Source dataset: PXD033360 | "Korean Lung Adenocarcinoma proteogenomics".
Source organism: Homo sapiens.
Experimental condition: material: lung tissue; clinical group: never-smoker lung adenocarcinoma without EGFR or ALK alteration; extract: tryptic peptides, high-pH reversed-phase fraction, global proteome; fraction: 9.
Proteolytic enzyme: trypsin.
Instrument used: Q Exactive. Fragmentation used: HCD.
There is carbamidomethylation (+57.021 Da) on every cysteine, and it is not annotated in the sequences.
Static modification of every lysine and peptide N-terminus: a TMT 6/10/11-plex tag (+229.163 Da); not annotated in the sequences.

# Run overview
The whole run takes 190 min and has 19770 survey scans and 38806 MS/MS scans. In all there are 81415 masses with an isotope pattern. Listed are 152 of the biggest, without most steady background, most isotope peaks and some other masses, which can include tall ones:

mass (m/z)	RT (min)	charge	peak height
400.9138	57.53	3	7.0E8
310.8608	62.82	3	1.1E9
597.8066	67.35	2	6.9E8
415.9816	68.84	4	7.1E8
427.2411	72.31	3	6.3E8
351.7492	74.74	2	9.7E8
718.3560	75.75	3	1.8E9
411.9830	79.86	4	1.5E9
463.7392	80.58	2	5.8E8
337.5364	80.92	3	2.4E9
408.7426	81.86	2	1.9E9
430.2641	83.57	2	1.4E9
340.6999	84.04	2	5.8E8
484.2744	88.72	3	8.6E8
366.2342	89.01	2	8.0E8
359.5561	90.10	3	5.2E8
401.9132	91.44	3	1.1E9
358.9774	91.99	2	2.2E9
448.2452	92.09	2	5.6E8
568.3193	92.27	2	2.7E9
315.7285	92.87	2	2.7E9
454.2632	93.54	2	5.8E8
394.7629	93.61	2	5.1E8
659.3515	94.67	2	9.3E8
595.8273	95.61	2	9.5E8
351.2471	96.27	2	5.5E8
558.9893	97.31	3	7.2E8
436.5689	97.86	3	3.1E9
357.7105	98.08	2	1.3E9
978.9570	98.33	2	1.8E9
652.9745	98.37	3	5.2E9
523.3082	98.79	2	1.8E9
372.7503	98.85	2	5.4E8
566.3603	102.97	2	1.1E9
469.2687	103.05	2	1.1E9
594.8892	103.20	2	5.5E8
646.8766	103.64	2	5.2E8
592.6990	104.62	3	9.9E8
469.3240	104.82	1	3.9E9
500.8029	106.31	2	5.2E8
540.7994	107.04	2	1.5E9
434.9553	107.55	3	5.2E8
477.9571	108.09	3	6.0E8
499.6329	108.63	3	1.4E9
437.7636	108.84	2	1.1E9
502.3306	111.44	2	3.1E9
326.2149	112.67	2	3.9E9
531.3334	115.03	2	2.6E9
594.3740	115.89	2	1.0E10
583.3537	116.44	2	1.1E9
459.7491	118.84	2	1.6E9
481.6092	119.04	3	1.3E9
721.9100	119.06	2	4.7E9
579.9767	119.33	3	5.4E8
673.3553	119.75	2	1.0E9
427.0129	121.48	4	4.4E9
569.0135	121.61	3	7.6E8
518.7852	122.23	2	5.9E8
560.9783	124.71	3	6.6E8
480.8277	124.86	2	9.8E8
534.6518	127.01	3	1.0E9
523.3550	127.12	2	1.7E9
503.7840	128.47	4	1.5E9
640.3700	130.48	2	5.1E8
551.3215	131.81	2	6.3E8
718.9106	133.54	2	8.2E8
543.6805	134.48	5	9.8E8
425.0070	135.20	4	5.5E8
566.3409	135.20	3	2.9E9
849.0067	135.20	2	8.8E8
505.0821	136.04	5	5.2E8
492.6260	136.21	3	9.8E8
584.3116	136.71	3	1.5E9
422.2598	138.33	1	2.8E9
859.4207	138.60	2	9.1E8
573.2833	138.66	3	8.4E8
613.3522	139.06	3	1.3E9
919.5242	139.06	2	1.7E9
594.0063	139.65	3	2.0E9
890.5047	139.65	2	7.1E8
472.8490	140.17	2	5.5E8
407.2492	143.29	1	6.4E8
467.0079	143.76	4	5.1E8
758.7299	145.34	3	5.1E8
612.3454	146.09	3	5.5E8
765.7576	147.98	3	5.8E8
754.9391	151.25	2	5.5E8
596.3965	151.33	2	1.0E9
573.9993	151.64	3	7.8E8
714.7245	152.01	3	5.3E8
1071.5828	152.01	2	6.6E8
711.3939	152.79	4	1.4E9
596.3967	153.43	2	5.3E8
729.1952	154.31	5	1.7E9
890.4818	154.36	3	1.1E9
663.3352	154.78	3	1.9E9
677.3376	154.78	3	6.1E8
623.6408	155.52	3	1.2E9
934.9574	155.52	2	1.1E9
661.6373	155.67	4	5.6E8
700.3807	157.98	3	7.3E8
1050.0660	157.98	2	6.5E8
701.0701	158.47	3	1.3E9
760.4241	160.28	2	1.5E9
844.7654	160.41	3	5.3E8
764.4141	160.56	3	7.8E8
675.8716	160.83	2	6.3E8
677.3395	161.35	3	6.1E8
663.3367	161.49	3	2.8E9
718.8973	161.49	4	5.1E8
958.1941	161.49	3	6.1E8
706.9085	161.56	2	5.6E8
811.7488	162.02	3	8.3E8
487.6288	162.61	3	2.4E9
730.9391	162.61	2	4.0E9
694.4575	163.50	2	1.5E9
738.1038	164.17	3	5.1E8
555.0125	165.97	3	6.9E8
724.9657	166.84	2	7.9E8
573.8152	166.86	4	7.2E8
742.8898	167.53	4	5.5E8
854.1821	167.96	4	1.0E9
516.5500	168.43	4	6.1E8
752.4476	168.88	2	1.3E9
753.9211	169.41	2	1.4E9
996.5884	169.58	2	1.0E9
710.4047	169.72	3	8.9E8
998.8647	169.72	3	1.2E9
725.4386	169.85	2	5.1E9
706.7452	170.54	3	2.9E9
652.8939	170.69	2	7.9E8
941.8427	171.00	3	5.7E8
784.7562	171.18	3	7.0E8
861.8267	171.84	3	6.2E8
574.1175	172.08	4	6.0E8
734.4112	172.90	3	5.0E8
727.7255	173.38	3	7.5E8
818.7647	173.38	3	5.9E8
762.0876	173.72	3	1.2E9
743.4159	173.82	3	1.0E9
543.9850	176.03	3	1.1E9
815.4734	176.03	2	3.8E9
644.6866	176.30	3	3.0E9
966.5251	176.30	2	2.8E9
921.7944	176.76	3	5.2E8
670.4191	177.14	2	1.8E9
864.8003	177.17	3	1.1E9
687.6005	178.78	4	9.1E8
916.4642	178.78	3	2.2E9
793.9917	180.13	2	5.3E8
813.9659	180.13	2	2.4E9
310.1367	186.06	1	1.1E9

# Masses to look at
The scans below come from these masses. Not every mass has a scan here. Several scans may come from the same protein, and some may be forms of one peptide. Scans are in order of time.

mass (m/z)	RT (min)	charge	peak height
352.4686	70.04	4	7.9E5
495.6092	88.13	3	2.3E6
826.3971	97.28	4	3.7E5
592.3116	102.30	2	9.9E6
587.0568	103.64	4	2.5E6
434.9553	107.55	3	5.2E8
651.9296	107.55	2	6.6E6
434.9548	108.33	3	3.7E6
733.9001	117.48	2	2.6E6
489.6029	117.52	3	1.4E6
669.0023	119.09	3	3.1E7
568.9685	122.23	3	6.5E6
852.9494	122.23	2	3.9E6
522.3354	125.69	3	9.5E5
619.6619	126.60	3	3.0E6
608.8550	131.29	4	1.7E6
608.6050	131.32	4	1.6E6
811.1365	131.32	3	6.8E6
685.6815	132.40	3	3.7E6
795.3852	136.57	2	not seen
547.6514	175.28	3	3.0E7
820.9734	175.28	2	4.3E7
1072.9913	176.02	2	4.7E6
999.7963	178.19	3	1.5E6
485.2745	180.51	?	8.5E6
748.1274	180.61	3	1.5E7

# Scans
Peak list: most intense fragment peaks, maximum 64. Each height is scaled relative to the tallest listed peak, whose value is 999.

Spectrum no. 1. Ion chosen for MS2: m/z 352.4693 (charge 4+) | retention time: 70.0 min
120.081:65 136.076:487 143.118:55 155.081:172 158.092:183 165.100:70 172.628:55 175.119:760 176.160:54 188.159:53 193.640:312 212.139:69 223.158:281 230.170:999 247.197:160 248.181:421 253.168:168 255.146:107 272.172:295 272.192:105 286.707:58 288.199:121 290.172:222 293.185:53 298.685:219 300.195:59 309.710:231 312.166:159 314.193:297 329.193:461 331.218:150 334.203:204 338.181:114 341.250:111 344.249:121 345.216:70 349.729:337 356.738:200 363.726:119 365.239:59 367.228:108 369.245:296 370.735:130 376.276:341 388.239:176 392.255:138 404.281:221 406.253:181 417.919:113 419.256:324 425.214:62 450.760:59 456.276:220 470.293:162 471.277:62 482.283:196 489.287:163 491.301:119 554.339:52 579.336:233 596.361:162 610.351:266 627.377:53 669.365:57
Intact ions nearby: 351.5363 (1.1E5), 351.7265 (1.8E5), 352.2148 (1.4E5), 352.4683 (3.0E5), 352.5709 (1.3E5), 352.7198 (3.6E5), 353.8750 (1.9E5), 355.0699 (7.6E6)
Fragment ions: cleaved tag at 230.170, y1 at 175.119, y8++ at 419.256, b1++ at 193.640, b4++ at 314.193, y2 at 272.172, b4-NH3 at 610.351, y5-NH3 at 579.336, y5-NH3++ at 290.172, b2-NH3 at 456.276, y5++ at 298.685, y6++ at 334.203, y4-NH3 at 482.283, y1-NH3 at 158.092, b6++ at 406.253, y5 at 596.361, b5++ at 370.735, y2-NH3 at 255.146, b4 at 627.377
Possible peptides:
1. RSPGLAPARPR	secure

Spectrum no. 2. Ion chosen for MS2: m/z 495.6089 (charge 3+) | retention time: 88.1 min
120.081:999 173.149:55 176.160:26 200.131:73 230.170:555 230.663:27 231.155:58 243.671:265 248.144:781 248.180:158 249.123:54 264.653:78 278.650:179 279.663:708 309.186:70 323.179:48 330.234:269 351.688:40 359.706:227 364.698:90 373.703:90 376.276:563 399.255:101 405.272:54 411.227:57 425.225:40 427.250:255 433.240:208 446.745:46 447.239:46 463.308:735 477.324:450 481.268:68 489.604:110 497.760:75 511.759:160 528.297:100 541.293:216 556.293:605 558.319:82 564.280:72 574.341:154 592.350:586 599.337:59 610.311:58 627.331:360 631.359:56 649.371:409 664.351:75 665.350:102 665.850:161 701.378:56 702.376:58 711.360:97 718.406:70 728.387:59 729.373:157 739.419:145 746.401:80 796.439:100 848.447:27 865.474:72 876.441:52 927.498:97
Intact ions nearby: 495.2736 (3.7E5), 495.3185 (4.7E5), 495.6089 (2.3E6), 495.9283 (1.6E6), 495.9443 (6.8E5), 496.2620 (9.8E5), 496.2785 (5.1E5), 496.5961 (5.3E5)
Fragment ions: immonium F at 120.081, y2 at 463.308, b3++ at 279.663, y3 at 592.350, y1 at 376.276, cleaved tag at 230.170, b3-NH3 at 541.293, b7++ at 511.759, b5-NH3 at 729.373, y3-H2O at 574.341, y4 at 739.419, precursor-H2O+++ at 489.604, y6 at 927.498, b5-H2O++ at 364.698, b5++ at 373.703, b3 at 558.319, b5 at 746.401, a5 at 718.406, b5-H2O at 728.387, internal-TF at 249.123, b6-NH3 at 876.441, b4++ at 323.179, b6++ at 447.239
Possible peptides:
1. RGDSTFESK	secure

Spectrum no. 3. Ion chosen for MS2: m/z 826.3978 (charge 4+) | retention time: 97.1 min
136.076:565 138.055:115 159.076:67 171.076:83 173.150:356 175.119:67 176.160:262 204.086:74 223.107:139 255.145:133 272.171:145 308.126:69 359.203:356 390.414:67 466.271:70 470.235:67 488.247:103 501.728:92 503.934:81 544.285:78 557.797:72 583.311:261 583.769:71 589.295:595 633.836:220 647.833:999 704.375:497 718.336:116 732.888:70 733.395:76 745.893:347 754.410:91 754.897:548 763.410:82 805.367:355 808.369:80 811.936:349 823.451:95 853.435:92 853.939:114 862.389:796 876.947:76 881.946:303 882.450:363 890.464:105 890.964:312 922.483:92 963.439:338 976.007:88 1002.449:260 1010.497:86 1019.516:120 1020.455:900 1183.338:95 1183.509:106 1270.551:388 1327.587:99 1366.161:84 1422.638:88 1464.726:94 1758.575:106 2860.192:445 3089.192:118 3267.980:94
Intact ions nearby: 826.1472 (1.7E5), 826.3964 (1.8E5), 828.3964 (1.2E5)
Fragment ions: y10 at 1020.455, y8 at 862.389, y5 at 589.295, immonium Y at 136.076, y12 at 1270.551, y3 at 359.203, y7 at 805.367, y9 at 963.439, y10-H2O at 1002.449, y2 at 272.171, y2-NH3 at 255.145, y6 at 718.336, y4 at 488.247, y10-H2O++ at 501.728, internal-SYG at 308.126, y1 at 175.119, y4-H2O at 470.235
Possible peptides:
1. M(ox)ELERPGGNEITRGGSTSYGTGSETESPR with an M+2 precursor	uncertain
2. MELERP(ox)GGNEITRGGSTSYGTGSETESPR with an M+2 precursor	uncertain
Positional isomers that this scan does not fully resolve.

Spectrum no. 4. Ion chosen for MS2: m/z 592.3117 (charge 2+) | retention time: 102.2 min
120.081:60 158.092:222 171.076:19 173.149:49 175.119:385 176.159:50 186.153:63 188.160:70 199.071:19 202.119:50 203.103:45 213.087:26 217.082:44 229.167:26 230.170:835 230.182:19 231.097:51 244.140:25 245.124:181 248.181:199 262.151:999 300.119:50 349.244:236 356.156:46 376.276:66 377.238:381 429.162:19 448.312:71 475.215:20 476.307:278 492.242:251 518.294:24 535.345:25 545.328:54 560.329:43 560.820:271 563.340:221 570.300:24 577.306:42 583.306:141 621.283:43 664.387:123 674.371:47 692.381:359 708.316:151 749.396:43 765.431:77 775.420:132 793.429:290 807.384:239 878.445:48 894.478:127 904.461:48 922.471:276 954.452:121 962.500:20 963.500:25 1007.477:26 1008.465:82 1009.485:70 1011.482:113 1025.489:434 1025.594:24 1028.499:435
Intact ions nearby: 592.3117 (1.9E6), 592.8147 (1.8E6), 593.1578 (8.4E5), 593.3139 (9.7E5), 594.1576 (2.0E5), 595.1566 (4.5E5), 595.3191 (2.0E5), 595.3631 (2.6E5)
Fragment ions: y2 at 262.151, cleaved tag at 230.170, y1 at 175.119, b1 at 377.238, b4 at 692.381, b5 at 793.429, b2 at 476.307, b6 at 922.471, y4 at 492.242, y7 at 807.384, a1 at 349.244, y1-NH3 at 158.092, b3 at 563.340, y2-NH3 at 245.124, y6 at 708.316, precursor-H2O++ at 583.306, b5-H2O at 775.420, a6 at 894.478, a4 at 664.387, a5 at 765.431, a2 at 448.312, immonium F at 120.081, b3-H2O at 545.328, internal-ET at 231.097, b6-H2O at 904.461, b4-H2O at 674.371, internal-ET-CO at 203.103, internal-SE at 217.082, y5 at 621.283, internal-ET-H2O at 213.087, a3 at 535.345, y2-H2O at 244.140, y4-NH3 at 475.215, internal-SE-H2O at 199.071
Possible peptides:
1. FVSETESR	secure

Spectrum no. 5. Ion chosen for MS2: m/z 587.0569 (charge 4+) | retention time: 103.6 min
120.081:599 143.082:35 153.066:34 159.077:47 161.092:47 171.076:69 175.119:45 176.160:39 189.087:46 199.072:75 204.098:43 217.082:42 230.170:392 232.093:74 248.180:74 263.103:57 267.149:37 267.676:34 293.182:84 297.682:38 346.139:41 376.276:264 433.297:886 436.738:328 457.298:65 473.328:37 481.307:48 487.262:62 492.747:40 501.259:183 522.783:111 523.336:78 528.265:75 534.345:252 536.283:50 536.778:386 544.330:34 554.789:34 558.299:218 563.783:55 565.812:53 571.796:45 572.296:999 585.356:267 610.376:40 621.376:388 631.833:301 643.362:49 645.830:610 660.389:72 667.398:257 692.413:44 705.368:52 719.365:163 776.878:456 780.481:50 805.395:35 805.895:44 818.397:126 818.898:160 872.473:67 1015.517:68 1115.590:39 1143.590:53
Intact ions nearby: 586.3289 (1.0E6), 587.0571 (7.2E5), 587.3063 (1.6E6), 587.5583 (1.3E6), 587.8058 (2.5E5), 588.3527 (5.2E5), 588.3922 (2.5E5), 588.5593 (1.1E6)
Fragment ions: b8++ at 572.296, y2 at 433.297, b9++ at 645.830, immonium F at 120.081, b11++ at 776.878, cleaved tag at 230.170, y4 at 621.376, b7++ at 536.778, b5++ at 436.738, y1 at 376.276, y3 at 534.345, b6++ at 501.259, b10++ at 719.365, b12-H2O++ M+1 at 818.898, b12-H2O++ at 818.397, b7-NH3++ at 528.265, internal-DT-H2O at 199.072, b3 at 660.389, internal-ST-H2O at 171.076, b5 at 872.473, internal-FD at 263.103, b8-NH3++ at 563.783, b8 at 1143.590, b3-NH3 at 643.362, internal-ST-CO at 161.092, internal-AS at 159.077, internal-ST at 189.087, y5 at 692.413, internal-DT at 217.082, b6-NH3++ at 492.747, a8 at 1115.590, internal-AA at 143.082, y3++ at 267.676
Possible peptides:
1. HRHPDEAAFFDTASTGK	secure

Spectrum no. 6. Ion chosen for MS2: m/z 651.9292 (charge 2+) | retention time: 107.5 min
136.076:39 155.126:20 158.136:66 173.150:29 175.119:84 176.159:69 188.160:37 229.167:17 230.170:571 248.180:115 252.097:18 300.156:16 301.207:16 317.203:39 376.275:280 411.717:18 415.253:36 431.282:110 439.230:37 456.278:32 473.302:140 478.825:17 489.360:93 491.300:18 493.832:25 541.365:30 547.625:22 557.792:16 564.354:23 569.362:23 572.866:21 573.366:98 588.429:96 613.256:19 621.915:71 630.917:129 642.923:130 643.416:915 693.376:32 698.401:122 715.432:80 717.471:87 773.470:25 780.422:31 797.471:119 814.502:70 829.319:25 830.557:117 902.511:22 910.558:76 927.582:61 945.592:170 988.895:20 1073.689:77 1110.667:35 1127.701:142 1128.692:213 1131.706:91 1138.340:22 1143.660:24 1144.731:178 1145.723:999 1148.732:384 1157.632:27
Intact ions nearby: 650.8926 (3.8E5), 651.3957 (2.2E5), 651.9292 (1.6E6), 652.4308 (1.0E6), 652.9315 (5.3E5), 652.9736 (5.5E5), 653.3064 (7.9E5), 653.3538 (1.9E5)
Fragment ions: precursor-NH3++ at 643.416, cleaved tag at 230.170, y1 at 376.275, b2 at 473.302, precursor-H2O++ at 642.923, b4-NH3 at 698.401, b5-NH3 at 797.471, y5 at 830.557, y3 at 588.429, y2 at 489.360, y4 at 717.471, b4 at 715.432, b6-NH3 at 910.558, b5 at 814.502, b6 at 927.582, b1 at 317.203, b2-NH3 at 456.278, y6++ at 493.832, b3-NH3 at 569.362
Possible peptides:
1. SRIEVLK	secure

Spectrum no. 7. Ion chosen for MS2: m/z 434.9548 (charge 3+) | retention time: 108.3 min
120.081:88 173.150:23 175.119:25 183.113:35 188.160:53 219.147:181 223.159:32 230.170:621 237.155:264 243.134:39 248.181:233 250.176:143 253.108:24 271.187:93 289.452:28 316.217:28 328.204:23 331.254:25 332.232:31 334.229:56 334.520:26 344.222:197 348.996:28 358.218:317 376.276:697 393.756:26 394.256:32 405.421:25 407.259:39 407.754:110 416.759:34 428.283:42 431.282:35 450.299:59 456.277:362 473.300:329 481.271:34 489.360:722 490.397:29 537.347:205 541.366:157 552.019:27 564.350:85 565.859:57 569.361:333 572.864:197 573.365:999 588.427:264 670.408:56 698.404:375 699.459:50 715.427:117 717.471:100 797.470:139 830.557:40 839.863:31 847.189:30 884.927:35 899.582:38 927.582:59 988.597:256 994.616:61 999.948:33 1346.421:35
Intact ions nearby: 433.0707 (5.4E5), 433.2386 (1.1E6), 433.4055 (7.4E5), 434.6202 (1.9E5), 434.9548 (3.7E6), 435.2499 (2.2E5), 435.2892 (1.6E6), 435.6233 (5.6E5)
Same neutral mass as scan 6, in a different charge state. Shared peaks include scan 6's b2, b4, b6, y1, y2, y3, y4 and y5.
Fragment ions: y2 at 489.360, y1 at 376.276, cleaved tag at 230.170, b4-NH3 at 698.404, b2-NH3 at 456.277, b3-NH3 at 569.361, b2 at 473.300, b4++ at 358.218, b2++ at 237.155, y3 at 588.427, b5-NH3 at 797.470, b4 at 715.427, b5++ at 407.754, y4 at 717.471, b6 at 927.582, y4-H2O at 699.459, y5 at 830.557, internal-IE at 243.134, a6 at 899.582
Possible peptides:
1. SRIEVLK	secure

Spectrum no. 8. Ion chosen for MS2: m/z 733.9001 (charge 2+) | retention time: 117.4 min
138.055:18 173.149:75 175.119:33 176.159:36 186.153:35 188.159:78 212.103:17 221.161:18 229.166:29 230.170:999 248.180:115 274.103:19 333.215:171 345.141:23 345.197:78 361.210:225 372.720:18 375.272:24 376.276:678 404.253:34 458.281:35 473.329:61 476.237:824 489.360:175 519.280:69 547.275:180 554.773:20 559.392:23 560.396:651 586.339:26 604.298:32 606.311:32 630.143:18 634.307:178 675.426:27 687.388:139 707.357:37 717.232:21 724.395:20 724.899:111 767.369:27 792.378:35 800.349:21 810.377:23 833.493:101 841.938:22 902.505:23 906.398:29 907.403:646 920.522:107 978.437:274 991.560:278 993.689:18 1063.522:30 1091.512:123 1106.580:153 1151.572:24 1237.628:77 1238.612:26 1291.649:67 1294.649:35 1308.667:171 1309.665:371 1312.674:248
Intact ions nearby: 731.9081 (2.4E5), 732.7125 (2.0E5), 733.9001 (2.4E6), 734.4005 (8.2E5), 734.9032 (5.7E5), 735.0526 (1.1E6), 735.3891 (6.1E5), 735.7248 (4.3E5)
Fragment ions: cleaved tag at 230.170, b2 at 476.237, y1 at 376.276, y3 at 560.396, b7 at 907.403, y8 at 991.560, b8 at 978.437, b1 at 361.210, b3 at 547.275, b4 at 634.307, y2 at 489.360, a1 at 333.215, y9 at 1106.580, precursor-H2O++ at 724.899, y7 at 920.522, y6 at 833.493, a3 at 519.280, b6 at 792.378, a4 at 606.311, y4 at 675.426, internal-TGDA at 345.141, y7-H2O at 902.505, internal-DAS at 274.103
Possible peptides:
1. MDASTGDAIK	secure

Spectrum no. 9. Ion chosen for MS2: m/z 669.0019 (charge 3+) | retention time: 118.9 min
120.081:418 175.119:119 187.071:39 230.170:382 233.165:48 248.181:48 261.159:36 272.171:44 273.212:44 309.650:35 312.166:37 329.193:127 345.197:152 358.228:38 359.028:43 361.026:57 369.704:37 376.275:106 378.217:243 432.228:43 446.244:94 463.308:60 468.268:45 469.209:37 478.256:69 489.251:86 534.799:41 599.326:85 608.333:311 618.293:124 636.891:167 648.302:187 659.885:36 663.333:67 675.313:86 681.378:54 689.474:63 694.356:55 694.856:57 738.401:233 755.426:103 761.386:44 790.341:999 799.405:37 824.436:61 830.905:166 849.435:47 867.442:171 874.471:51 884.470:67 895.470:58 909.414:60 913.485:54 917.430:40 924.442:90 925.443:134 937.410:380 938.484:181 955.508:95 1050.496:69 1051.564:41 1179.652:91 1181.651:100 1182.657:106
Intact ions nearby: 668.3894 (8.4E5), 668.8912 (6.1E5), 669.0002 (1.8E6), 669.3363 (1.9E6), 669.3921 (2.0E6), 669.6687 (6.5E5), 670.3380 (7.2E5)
Fragment ions: b6 at 790.341, immonium F at 120.081, cleaved tag at 230.170, b7 at 937.410, y12++ at 608.333, y8++ at 378.217, y8-NH3 at 738.401, y10-NH3 at 938.484, y9-NH3 at 867.442, y17++ at 830.905, b1 at 345.197, y3 at 329.193, b4 at 618.293, y1 at 175.119, y8 at 755.426, y10 at 955.508, b3 at 489.251, b5 at 675.313, y12-H2O++ at 599.326, y10++ at 478.256, b8 at 1050.496, precursor-NH3+++ at 663.333, y9 at 884.470, a7 at 909.414, y14++ M+1 at 694.856, y14++ at 694.356, y7-NH3 at 681.378, internal-FL-CO at 233.165, y4-NH3 at 468.268, y2 at 272.171, b2 at 432.228, y11-NH3 at 1051.564, y11++ at 534.799, internal-GE at 187.071, y3-NH3 at 312.166, y8-NH3++ at 369.704, internal-FL at 261.159
Possible peptides:
1. DSGEGDFLAEGGGVRGPR	secure

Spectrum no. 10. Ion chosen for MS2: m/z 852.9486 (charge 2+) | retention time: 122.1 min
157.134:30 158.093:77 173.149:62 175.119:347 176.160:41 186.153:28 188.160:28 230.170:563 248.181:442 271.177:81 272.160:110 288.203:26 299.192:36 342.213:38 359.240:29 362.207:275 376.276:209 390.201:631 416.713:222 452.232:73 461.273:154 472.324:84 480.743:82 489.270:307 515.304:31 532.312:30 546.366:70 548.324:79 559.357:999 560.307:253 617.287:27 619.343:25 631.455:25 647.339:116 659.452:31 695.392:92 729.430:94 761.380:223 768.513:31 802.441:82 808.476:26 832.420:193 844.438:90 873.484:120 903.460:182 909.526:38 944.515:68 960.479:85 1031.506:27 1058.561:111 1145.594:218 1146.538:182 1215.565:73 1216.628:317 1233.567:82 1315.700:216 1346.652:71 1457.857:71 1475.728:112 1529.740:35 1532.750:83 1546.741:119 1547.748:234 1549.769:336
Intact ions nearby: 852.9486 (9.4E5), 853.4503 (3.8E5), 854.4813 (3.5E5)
Fragment ions: y5 at 559.357, b1 at 390.201, cleaved tag at 230.170, y1 at 175.119, y13 at 1216.628, b2 at 489.270, a1 at 362.207, b3 at 560.307, b5 at 761.380, y12 at 1145.594, y14 at 1315.700, b6 at 832.420, b7 at 903.460, b10 at 1146.538, a2 at 461.273, y9 at 873.484, b4 at 647.339, y11 at 1058.561, internal-SLA at 272.160, precursor-NH3++ at 844.438, b8 at 960.479, y4 at 472.324, y8 at 802.441, b11 at 1233.567, y2-NH3 at 271.177, y1-NH3 at 158.093, b11-H2O at 1215.565, b12 at 1346.652, y10 at 944.515, y3-NH3 at 342.213, a3 at 532.312, y3 at 359.240, b9 at 1031.506, y2 at 288.203, a4 at 619.343
Possible peptides:
1. CVASNAAGADSLAIR	secure

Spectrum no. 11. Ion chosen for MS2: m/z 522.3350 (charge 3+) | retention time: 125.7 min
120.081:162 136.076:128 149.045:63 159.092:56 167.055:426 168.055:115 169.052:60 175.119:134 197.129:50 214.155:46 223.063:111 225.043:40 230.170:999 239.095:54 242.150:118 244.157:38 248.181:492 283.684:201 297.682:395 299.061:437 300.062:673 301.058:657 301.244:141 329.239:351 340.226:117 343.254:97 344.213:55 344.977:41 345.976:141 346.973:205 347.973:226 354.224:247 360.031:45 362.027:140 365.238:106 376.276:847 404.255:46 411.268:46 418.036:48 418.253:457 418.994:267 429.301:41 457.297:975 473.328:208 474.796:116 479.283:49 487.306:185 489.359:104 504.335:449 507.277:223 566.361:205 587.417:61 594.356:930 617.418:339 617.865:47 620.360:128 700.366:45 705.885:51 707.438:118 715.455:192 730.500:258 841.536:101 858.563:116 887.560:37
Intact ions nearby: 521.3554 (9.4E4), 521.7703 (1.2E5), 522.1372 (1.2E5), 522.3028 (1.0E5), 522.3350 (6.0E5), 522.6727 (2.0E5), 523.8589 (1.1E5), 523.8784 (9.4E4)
Fragment ions: cleaved tag at 230.170, b2 at 457.297, b3 at 594.356, y1 at 376.276, b5++ at 418.253, y2 at 504.335, b3++ at 297.682, b1 at 329.239, y3 at 617.418, y4 at 730.500, b4++ at 354.224, a3 at 566.361, y2-NH3 at 487.306, a1 at 301.244, internal-IQ at 242.150, b4 at 707.438, b6++ at 474.796, y5 at 858.563, y5-NH3 at 841.536, internal-IQ-CO at 214.155, a2 at 429.301, y2-NH3++ at 244.157
Possible peptides:
1. VQHIQLLQK	secure

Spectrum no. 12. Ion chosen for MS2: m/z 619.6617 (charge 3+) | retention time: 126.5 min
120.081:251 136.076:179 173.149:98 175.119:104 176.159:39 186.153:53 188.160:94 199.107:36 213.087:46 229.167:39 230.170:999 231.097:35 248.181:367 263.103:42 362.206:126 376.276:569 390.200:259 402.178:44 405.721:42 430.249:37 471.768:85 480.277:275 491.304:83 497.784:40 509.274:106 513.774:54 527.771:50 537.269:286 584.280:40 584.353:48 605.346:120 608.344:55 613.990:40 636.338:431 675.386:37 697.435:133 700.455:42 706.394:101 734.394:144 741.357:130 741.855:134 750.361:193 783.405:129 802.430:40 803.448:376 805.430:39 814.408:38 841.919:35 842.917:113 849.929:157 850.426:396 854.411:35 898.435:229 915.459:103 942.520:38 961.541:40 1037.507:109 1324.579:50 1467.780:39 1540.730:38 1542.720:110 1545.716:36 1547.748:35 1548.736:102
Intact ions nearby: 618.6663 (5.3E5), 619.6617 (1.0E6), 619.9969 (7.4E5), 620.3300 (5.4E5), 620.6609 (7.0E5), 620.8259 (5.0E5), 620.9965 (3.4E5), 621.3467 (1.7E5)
Fragment ions: cleaved tag at 230.170, y1 at 376.276, b3 at 636.338, y5 at 803.448, b2 at 537.269, y6++ at 480.277, b1 at 390.200, immonium F at 120.081, b5 at 898.435, y10++ at 734.394, b10++ M+1 at 741.855, b10++ at 741.357, b4 at 783.405, a1 at 362.206, y3 at 605.346, b6-NH3 at 1037.507, a2 at 509.274, y4 at 706.394, y6-NH3++ at 471.768, y2 at 491.304, a3 at 608.344, b6++ at 527.771, internal-FD at 263.103, precursor-NH3+++ at 613.990, y10 at 1467.780, y6-NH3 at 942.520, internal-PT at 199.107
Possible peptides:
1. CFVFDRPTNDK	secure

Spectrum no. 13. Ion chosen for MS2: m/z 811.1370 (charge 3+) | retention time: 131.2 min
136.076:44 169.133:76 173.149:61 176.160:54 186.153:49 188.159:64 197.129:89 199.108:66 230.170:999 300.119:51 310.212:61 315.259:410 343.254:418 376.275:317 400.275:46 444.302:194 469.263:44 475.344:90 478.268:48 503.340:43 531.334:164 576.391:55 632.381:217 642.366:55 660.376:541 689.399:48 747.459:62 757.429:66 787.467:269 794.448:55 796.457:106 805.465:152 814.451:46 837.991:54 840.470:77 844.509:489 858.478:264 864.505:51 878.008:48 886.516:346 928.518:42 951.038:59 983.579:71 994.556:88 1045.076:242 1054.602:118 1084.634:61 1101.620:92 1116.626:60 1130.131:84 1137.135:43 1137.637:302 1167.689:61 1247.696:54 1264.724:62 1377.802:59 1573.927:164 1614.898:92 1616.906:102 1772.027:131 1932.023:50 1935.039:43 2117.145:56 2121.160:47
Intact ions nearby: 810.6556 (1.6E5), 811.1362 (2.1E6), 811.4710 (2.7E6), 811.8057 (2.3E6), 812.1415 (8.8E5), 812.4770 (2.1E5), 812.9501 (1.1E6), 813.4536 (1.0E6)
Fragment ions: cleaved tag at 230.170, b4 at 660.376, y6 at 844.509, b1 at 343.254, a1 at 315.259, y14++ at 886.516, y1 at 376.275, y12++ at 787.467, b6 at 858.478, y17++ at 1045.076, a4 at 632.381, b2 at 444.302, b3 at 531.334, y12 at 1573.927, precursor-NH3+++ at 805.465, y14 at 1772.027, b8 at 1054.602, y2 at 475.344, internal-PV at 197.129, y16++ at 994.556, b6-H2O at 840.470, internal-PV-CO at 169.133, y7-NH3 at 983.579, b5 at 757.429, internal-PT at 199.108, y9 at 1264.724, y5 at 747.459, y8-NH3 at 1084.634, b9 at 1167.689, internal-PVI at 310.212, y15++ at 951.038, y10 at 1377.802, b4-H2O at 642.366, b12++ at 794.448, y3 at 576.391, y9-NH3 at 1247.696, y13++ at 837.991, y14-NH3++ at 878.008, immonium Y at 136.076, a3 at 503.340, b15++ at 928.518
Possible peptides:
1. ITSEPTPVIYTRPGNTVK	secure

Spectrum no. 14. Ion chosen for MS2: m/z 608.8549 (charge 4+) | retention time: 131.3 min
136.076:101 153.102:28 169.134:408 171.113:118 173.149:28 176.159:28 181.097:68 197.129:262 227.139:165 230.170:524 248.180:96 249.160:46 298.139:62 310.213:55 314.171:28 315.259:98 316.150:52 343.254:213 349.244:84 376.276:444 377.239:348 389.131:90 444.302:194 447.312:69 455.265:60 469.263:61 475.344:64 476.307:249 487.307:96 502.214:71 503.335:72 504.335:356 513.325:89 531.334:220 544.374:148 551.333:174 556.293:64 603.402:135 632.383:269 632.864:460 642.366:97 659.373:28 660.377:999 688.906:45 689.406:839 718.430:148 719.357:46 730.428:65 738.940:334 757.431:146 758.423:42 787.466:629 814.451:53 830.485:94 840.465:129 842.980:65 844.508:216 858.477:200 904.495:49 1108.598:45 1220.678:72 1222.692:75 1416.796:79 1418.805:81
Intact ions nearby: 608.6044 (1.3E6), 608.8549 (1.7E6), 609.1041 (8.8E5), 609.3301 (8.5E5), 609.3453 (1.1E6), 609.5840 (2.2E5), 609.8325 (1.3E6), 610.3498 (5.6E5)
Fragment ions: b4 at 660.377, y10++ at 689.406, y12++ at 787.466, cleaved tag at 230.170, y9++ at 632.864, y1 at 376.276, internal-PV-CO at 169.134, a3 M+1 at 504.335, y11++ at 738.940, a4 at 632.383, internal-PV at 197.129, b3 at 531.334, y6 at 844.508, b1 at 343.254, b6 at 858.477, b2 at 444.302, y8++ at 551.333, b5 at 757.431, b6-H2O at 840.465, immonium Y at 136.076, a1 at 315.259, b4-H2O at 642.366, a6 at 830.485, b3-H2O at 513.325, a3 at 503.335, y5-NH3 at 730.428, b13++ at 842.980, y2 at 475.344, internal-PVI at 310.213
Possible peptides:
1. ITSEPTPVIYTRPGNTVK with an M+1 precursor	secure

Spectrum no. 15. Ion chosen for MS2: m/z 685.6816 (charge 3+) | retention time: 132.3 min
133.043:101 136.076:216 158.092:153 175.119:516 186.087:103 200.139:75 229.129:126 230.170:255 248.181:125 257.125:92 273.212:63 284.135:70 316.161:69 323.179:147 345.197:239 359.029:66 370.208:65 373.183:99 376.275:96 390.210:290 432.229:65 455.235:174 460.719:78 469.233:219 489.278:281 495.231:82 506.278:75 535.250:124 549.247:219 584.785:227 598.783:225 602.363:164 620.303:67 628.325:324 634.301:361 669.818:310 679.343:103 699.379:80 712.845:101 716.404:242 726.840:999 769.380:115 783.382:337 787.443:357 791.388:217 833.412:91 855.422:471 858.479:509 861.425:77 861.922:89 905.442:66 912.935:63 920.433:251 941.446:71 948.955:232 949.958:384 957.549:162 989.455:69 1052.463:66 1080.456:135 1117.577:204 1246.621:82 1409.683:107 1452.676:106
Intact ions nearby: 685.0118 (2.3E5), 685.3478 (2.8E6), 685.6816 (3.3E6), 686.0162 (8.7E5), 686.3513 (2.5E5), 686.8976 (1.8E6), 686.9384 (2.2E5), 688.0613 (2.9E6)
Fragment ions: b11++ at 726.840, y1 at 175.119, y9 at 858.479, y16++ at 855.422, b9++ at 634.301, y8 at 787.443, b12++ at 783.382, b4-NH3 at 628.325, b10++ at 669.818, y4 at 390.210, y5 at 489.278, cleaved tag at 230.170, b6-NH3 at 920.433, y7 at 716.404, b1 at 345.197, b8++ at 598.783, b7++ at 549.247, b6++ at 469.233, b5-NH3 at 791.388, immonium Y at 136.076, y11 at 1117.577, y6 at 602.363, y10 at 957.549, y1-NH3 at 158.092, b4++ at 323.179, b7-NH3 at 1080.456, y2-NH3 at 229.129, y13 at 1409.683, b11 at 1452.676, internal-AN at 186.087, precursor-H2O+++ at 679.343, immonium C(cam) at 133.043, y4-NH3 at 373.183, internal-AAN at 257.125, b14++ M+1 at 861.922, y12 at 1246.621, y7-NH3 at 699.379, b6-NH3++ at 460.719, b14++ at 861.425, y3-NH3 at 316.161, b2 at 432.229, internal-AANL at 370.208
Possible peptides:
1. DSGRYECVAANLVGSAR with an M+1 precursor	secure

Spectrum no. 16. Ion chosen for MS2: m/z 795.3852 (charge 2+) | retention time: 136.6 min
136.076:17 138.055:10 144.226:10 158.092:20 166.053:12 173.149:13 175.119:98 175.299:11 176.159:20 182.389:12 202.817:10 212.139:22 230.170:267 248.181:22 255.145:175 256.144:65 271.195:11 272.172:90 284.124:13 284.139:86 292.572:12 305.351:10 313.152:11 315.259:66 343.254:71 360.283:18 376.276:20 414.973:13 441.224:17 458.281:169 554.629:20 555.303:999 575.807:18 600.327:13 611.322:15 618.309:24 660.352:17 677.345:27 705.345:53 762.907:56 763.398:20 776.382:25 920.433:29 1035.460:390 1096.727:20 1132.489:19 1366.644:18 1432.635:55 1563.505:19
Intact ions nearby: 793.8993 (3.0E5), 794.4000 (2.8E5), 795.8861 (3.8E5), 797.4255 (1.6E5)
Fragment ions: y4 at 555.303, b8 at 1035.460, cleaved tag at 230.170, y2-NH3 at 255.145, b2 at 458.281, y1 at 175.119, y2 at 272.172, internal-PW at 284.139, b1 at 343.254, a1 at 315.259, internal-PW-CO at 256.144, b4 at 705.345, b7 at 920.433, a4 at 677.345, b5 at 776.382, b3 at 618.309, y1-NH3 at 158.092, y10 at 1132.489, y3-NH3 at 441.224
Possible peptides:
1. LDCSASGDPWPR	secure

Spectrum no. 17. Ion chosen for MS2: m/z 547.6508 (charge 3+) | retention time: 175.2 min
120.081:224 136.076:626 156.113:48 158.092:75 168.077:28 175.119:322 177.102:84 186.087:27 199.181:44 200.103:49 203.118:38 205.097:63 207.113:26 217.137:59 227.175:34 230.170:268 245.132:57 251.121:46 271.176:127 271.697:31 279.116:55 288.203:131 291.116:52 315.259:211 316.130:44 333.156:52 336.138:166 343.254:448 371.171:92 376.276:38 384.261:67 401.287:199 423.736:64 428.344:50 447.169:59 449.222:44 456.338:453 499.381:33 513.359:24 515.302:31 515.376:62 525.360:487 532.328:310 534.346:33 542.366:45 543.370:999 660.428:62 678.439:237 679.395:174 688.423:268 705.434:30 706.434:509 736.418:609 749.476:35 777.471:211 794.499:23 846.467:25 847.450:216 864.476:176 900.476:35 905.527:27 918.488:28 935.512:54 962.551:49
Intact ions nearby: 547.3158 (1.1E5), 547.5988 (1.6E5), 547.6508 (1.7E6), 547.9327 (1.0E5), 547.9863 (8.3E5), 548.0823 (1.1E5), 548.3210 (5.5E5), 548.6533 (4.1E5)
Fragment ions: b3 at 543.370, immonium Y at 136.076, y6 at 736.418, b4 at 706.434, b3-H2O at 525.360, b2 at 456.338, b1 at 343.254, y1 at 175.119, y4 at 532.328, b4-H2O at 688.423, cleaved tag at 230.170, a4 at 678.439, immonium F at 120.081, y7-NH3 at 847.450, b5 at 777.471, a1 at 315.259, y3 at 401.287, y7 at 864.476, y5 at 679.395, internal-GFM at 336.138, y2 at 288.203, y2-NH3 at 271.176, internal-GF-CO at 177.102, y1-NH3 at 158.092, y3-NH3 at 384.261, internal-GF at 205.097, a3 at 515.376, internal-ML-CO at 217.137, internal-ML at 245.132, internal-FM at 279.116, y8 at 935.512, internal-QGF at 333.156, a2 at 428.344, b7 at 962.551, internal-AQ at 200.103, internal-FM-CO at 251.121, internal-LL-CO at 199.181, internal-GFML at 449.222, a5 at 749.476, internal-LL at 227.175, y4-NH3 at 515.302, y8-NH3 at 918.488, internal-QG at 186.087, b6 at 905.527
Possible peptides:
1. IISYAQGFMLLR	secure

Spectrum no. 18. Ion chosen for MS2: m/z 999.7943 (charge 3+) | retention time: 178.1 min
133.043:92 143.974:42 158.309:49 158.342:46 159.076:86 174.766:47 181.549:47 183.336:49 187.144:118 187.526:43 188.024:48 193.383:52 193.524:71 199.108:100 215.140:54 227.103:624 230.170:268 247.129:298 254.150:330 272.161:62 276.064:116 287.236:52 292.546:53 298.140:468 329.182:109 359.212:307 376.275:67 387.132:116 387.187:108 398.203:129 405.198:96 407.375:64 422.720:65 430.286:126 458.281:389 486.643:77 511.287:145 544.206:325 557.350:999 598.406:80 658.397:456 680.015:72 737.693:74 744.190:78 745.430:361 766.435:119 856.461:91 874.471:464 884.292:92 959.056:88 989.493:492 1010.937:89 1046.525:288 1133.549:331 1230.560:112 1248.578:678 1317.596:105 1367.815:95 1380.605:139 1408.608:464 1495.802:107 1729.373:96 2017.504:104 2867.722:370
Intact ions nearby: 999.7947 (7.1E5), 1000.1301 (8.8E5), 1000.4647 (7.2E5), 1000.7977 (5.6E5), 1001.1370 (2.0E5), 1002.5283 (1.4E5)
Fragment ions: b3 at 557.350, b10 at 1248.578, internal-PE at 227.103, b7 at 989.493, internal-PEA at 298.140, b6 at 874.471, b11 at 1408.608, b4 at 658.397, b2 at 458.281, b5 at 745.430, b9 at 1133.549, internal-LGT-H2O at 254.150, internal-PEAMD at 544.206, b1 at 359.212, y2 at 247.129, b8 at 1046.525, cleaved tag at 230.170, a11 at 1380.605, a2 at 430.286, internal-TL-CO at 187.144, internal-DC at 276.064, internal-CPE at 387.132, b10-H2O at 1230.560, internal-GIGT at 329.182, y4-H2O at 387.187, internal-PE-CO at 199.108, y4 at 405.198, immonium C(cam) at 133.043, b6-H2O at 856.461, internal-GT at 159.076, internal-LGT at 272.161, internal-TL at 215.140
Possible peptides:
1. EVVTSEDGSDCPEAMDLGTLSGIGTLD	secure

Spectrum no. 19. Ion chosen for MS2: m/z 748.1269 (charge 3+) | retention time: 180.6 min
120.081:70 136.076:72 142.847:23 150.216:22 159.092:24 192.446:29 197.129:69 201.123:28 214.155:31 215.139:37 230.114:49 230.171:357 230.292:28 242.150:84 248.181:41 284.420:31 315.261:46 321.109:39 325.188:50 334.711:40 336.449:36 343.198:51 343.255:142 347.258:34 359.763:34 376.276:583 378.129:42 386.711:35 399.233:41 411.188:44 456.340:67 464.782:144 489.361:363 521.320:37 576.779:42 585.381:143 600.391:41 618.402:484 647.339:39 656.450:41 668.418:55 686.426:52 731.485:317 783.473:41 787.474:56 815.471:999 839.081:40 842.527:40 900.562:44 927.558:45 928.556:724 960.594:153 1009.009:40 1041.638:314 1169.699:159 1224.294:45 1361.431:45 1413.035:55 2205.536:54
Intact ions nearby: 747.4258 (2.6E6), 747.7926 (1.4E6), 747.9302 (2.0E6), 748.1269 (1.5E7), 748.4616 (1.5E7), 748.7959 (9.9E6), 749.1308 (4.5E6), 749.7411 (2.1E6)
Fragment ions: b5 at 815.471, b6 at 928.556, y1 at 376.276, y3 at 618.402, y2 at 489.361, cleaved tag at 230.171, y4 at 731.485, b7 at 1041.638, b8 at 1169.699, y6 at 960.594, b3 at 585.381, b1 at 343.255, internal-LQ at 242.150, internal-LT-H2O at 197.129, b2 at 456.340, a5 at 787.474, b4-H2O at 668.418, b4 at 686.426, internal-QLT at 343.198, internal-QLT-H2O at 325.188, internal-TQ at 230.114, a1 at 315.261, a6 at 900.562, y3-H2O at 600.391, y5-NH3 at 842.527, internal-LT at 215.139, internal-LQ-CO at 214.155
Possible peptides:
1. LIETELLQLTQLELK	secure

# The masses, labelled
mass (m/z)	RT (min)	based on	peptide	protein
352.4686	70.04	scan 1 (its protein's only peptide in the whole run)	RSPGLAPARPR	EGFL7 (rests on one peptide)
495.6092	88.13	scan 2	RGDSTFESK	FGA
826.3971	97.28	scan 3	M(ox)ELERPGGNEITRGGSTSYGTGSETESPR with an M+2 precursor (site uncertain)	FGA
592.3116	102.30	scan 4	FVSETESR	FGA
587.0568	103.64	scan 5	HRHPDEAAFFDTASTGK	FGA
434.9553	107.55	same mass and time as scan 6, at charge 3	SRIEVLK	FGA
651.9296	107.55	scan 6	SRIEVLK	FGA
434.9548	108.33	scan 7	SRIEVLK	FGA
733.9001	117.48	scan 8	MDASTGDAIK	FERMT2
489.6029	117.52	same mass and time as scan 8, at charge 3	MDASTGDAIK	FERMT2
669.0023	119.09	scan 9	DSGEGDFLAEGGGVRGPR	FGA
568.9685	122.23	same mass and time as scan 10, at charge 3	CVASNAAGADSLAIR	MXRA5
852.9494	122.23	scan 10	CVASNAAGADSLAIR	MXRA5
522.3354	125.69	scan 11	VQHIQLLQK	FGA
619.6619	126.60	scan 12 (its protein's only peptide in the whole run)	CFVFDRPTNDK	GBP6 (or a close relative) (rests on one peptide)
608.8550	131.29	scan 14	ITSEPTPVIYTRPGNTVK with an M+1 precursor	MXRA5
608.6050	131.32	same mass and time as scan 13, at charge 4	ITSEPTPVIYTRPGNTVK	MXRA5
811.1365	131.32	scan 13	ITSEPTPVIYTRPGNTVK	MXRA5
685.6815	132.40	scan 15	DSGRYECVAANLVGSAR with an M+1 precursor	MXRA5
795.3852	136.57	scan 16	LDCSASGDPWPR	MXRA5
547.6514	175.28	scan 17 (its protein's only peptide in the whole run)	IISYAQGFMLLR	PGD (rests on one peptide)
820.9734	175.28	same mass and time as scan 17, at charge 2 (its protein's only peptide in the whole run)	IISYAQGFMLLR	PGD (rests on one peptide)
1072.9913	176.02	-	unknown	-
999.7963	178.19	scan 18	EVVTSEDGSDCPEAMDLGTLSGIGTLD	FGA
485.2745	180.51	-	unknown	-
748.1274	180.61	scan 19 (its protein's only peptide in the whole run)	LIETELLQLTQLELK	LRSAM1 (rests on one peptide)

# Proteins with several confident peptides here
- Scans 2, 3, 4, 5, 6, 7, 9, 11 and 18: 8 peptides of Fibrinogen alpha chain (FGA, P02671). These scans cover residues 21-38, 136-142, 149-157, 259-287, 481-507, 511-527, 540-547 and 591-599 of its 866 residues.
- Scans 10, 13, 14, 15 and 16: 4 peptides of Matrix-remodeling-associated protein 5 (MXRA5, Q9NR99). These scans cover residues 2025-2039, 2116-2132, 2166-2177 and 2735-2752 of its 2828 residues.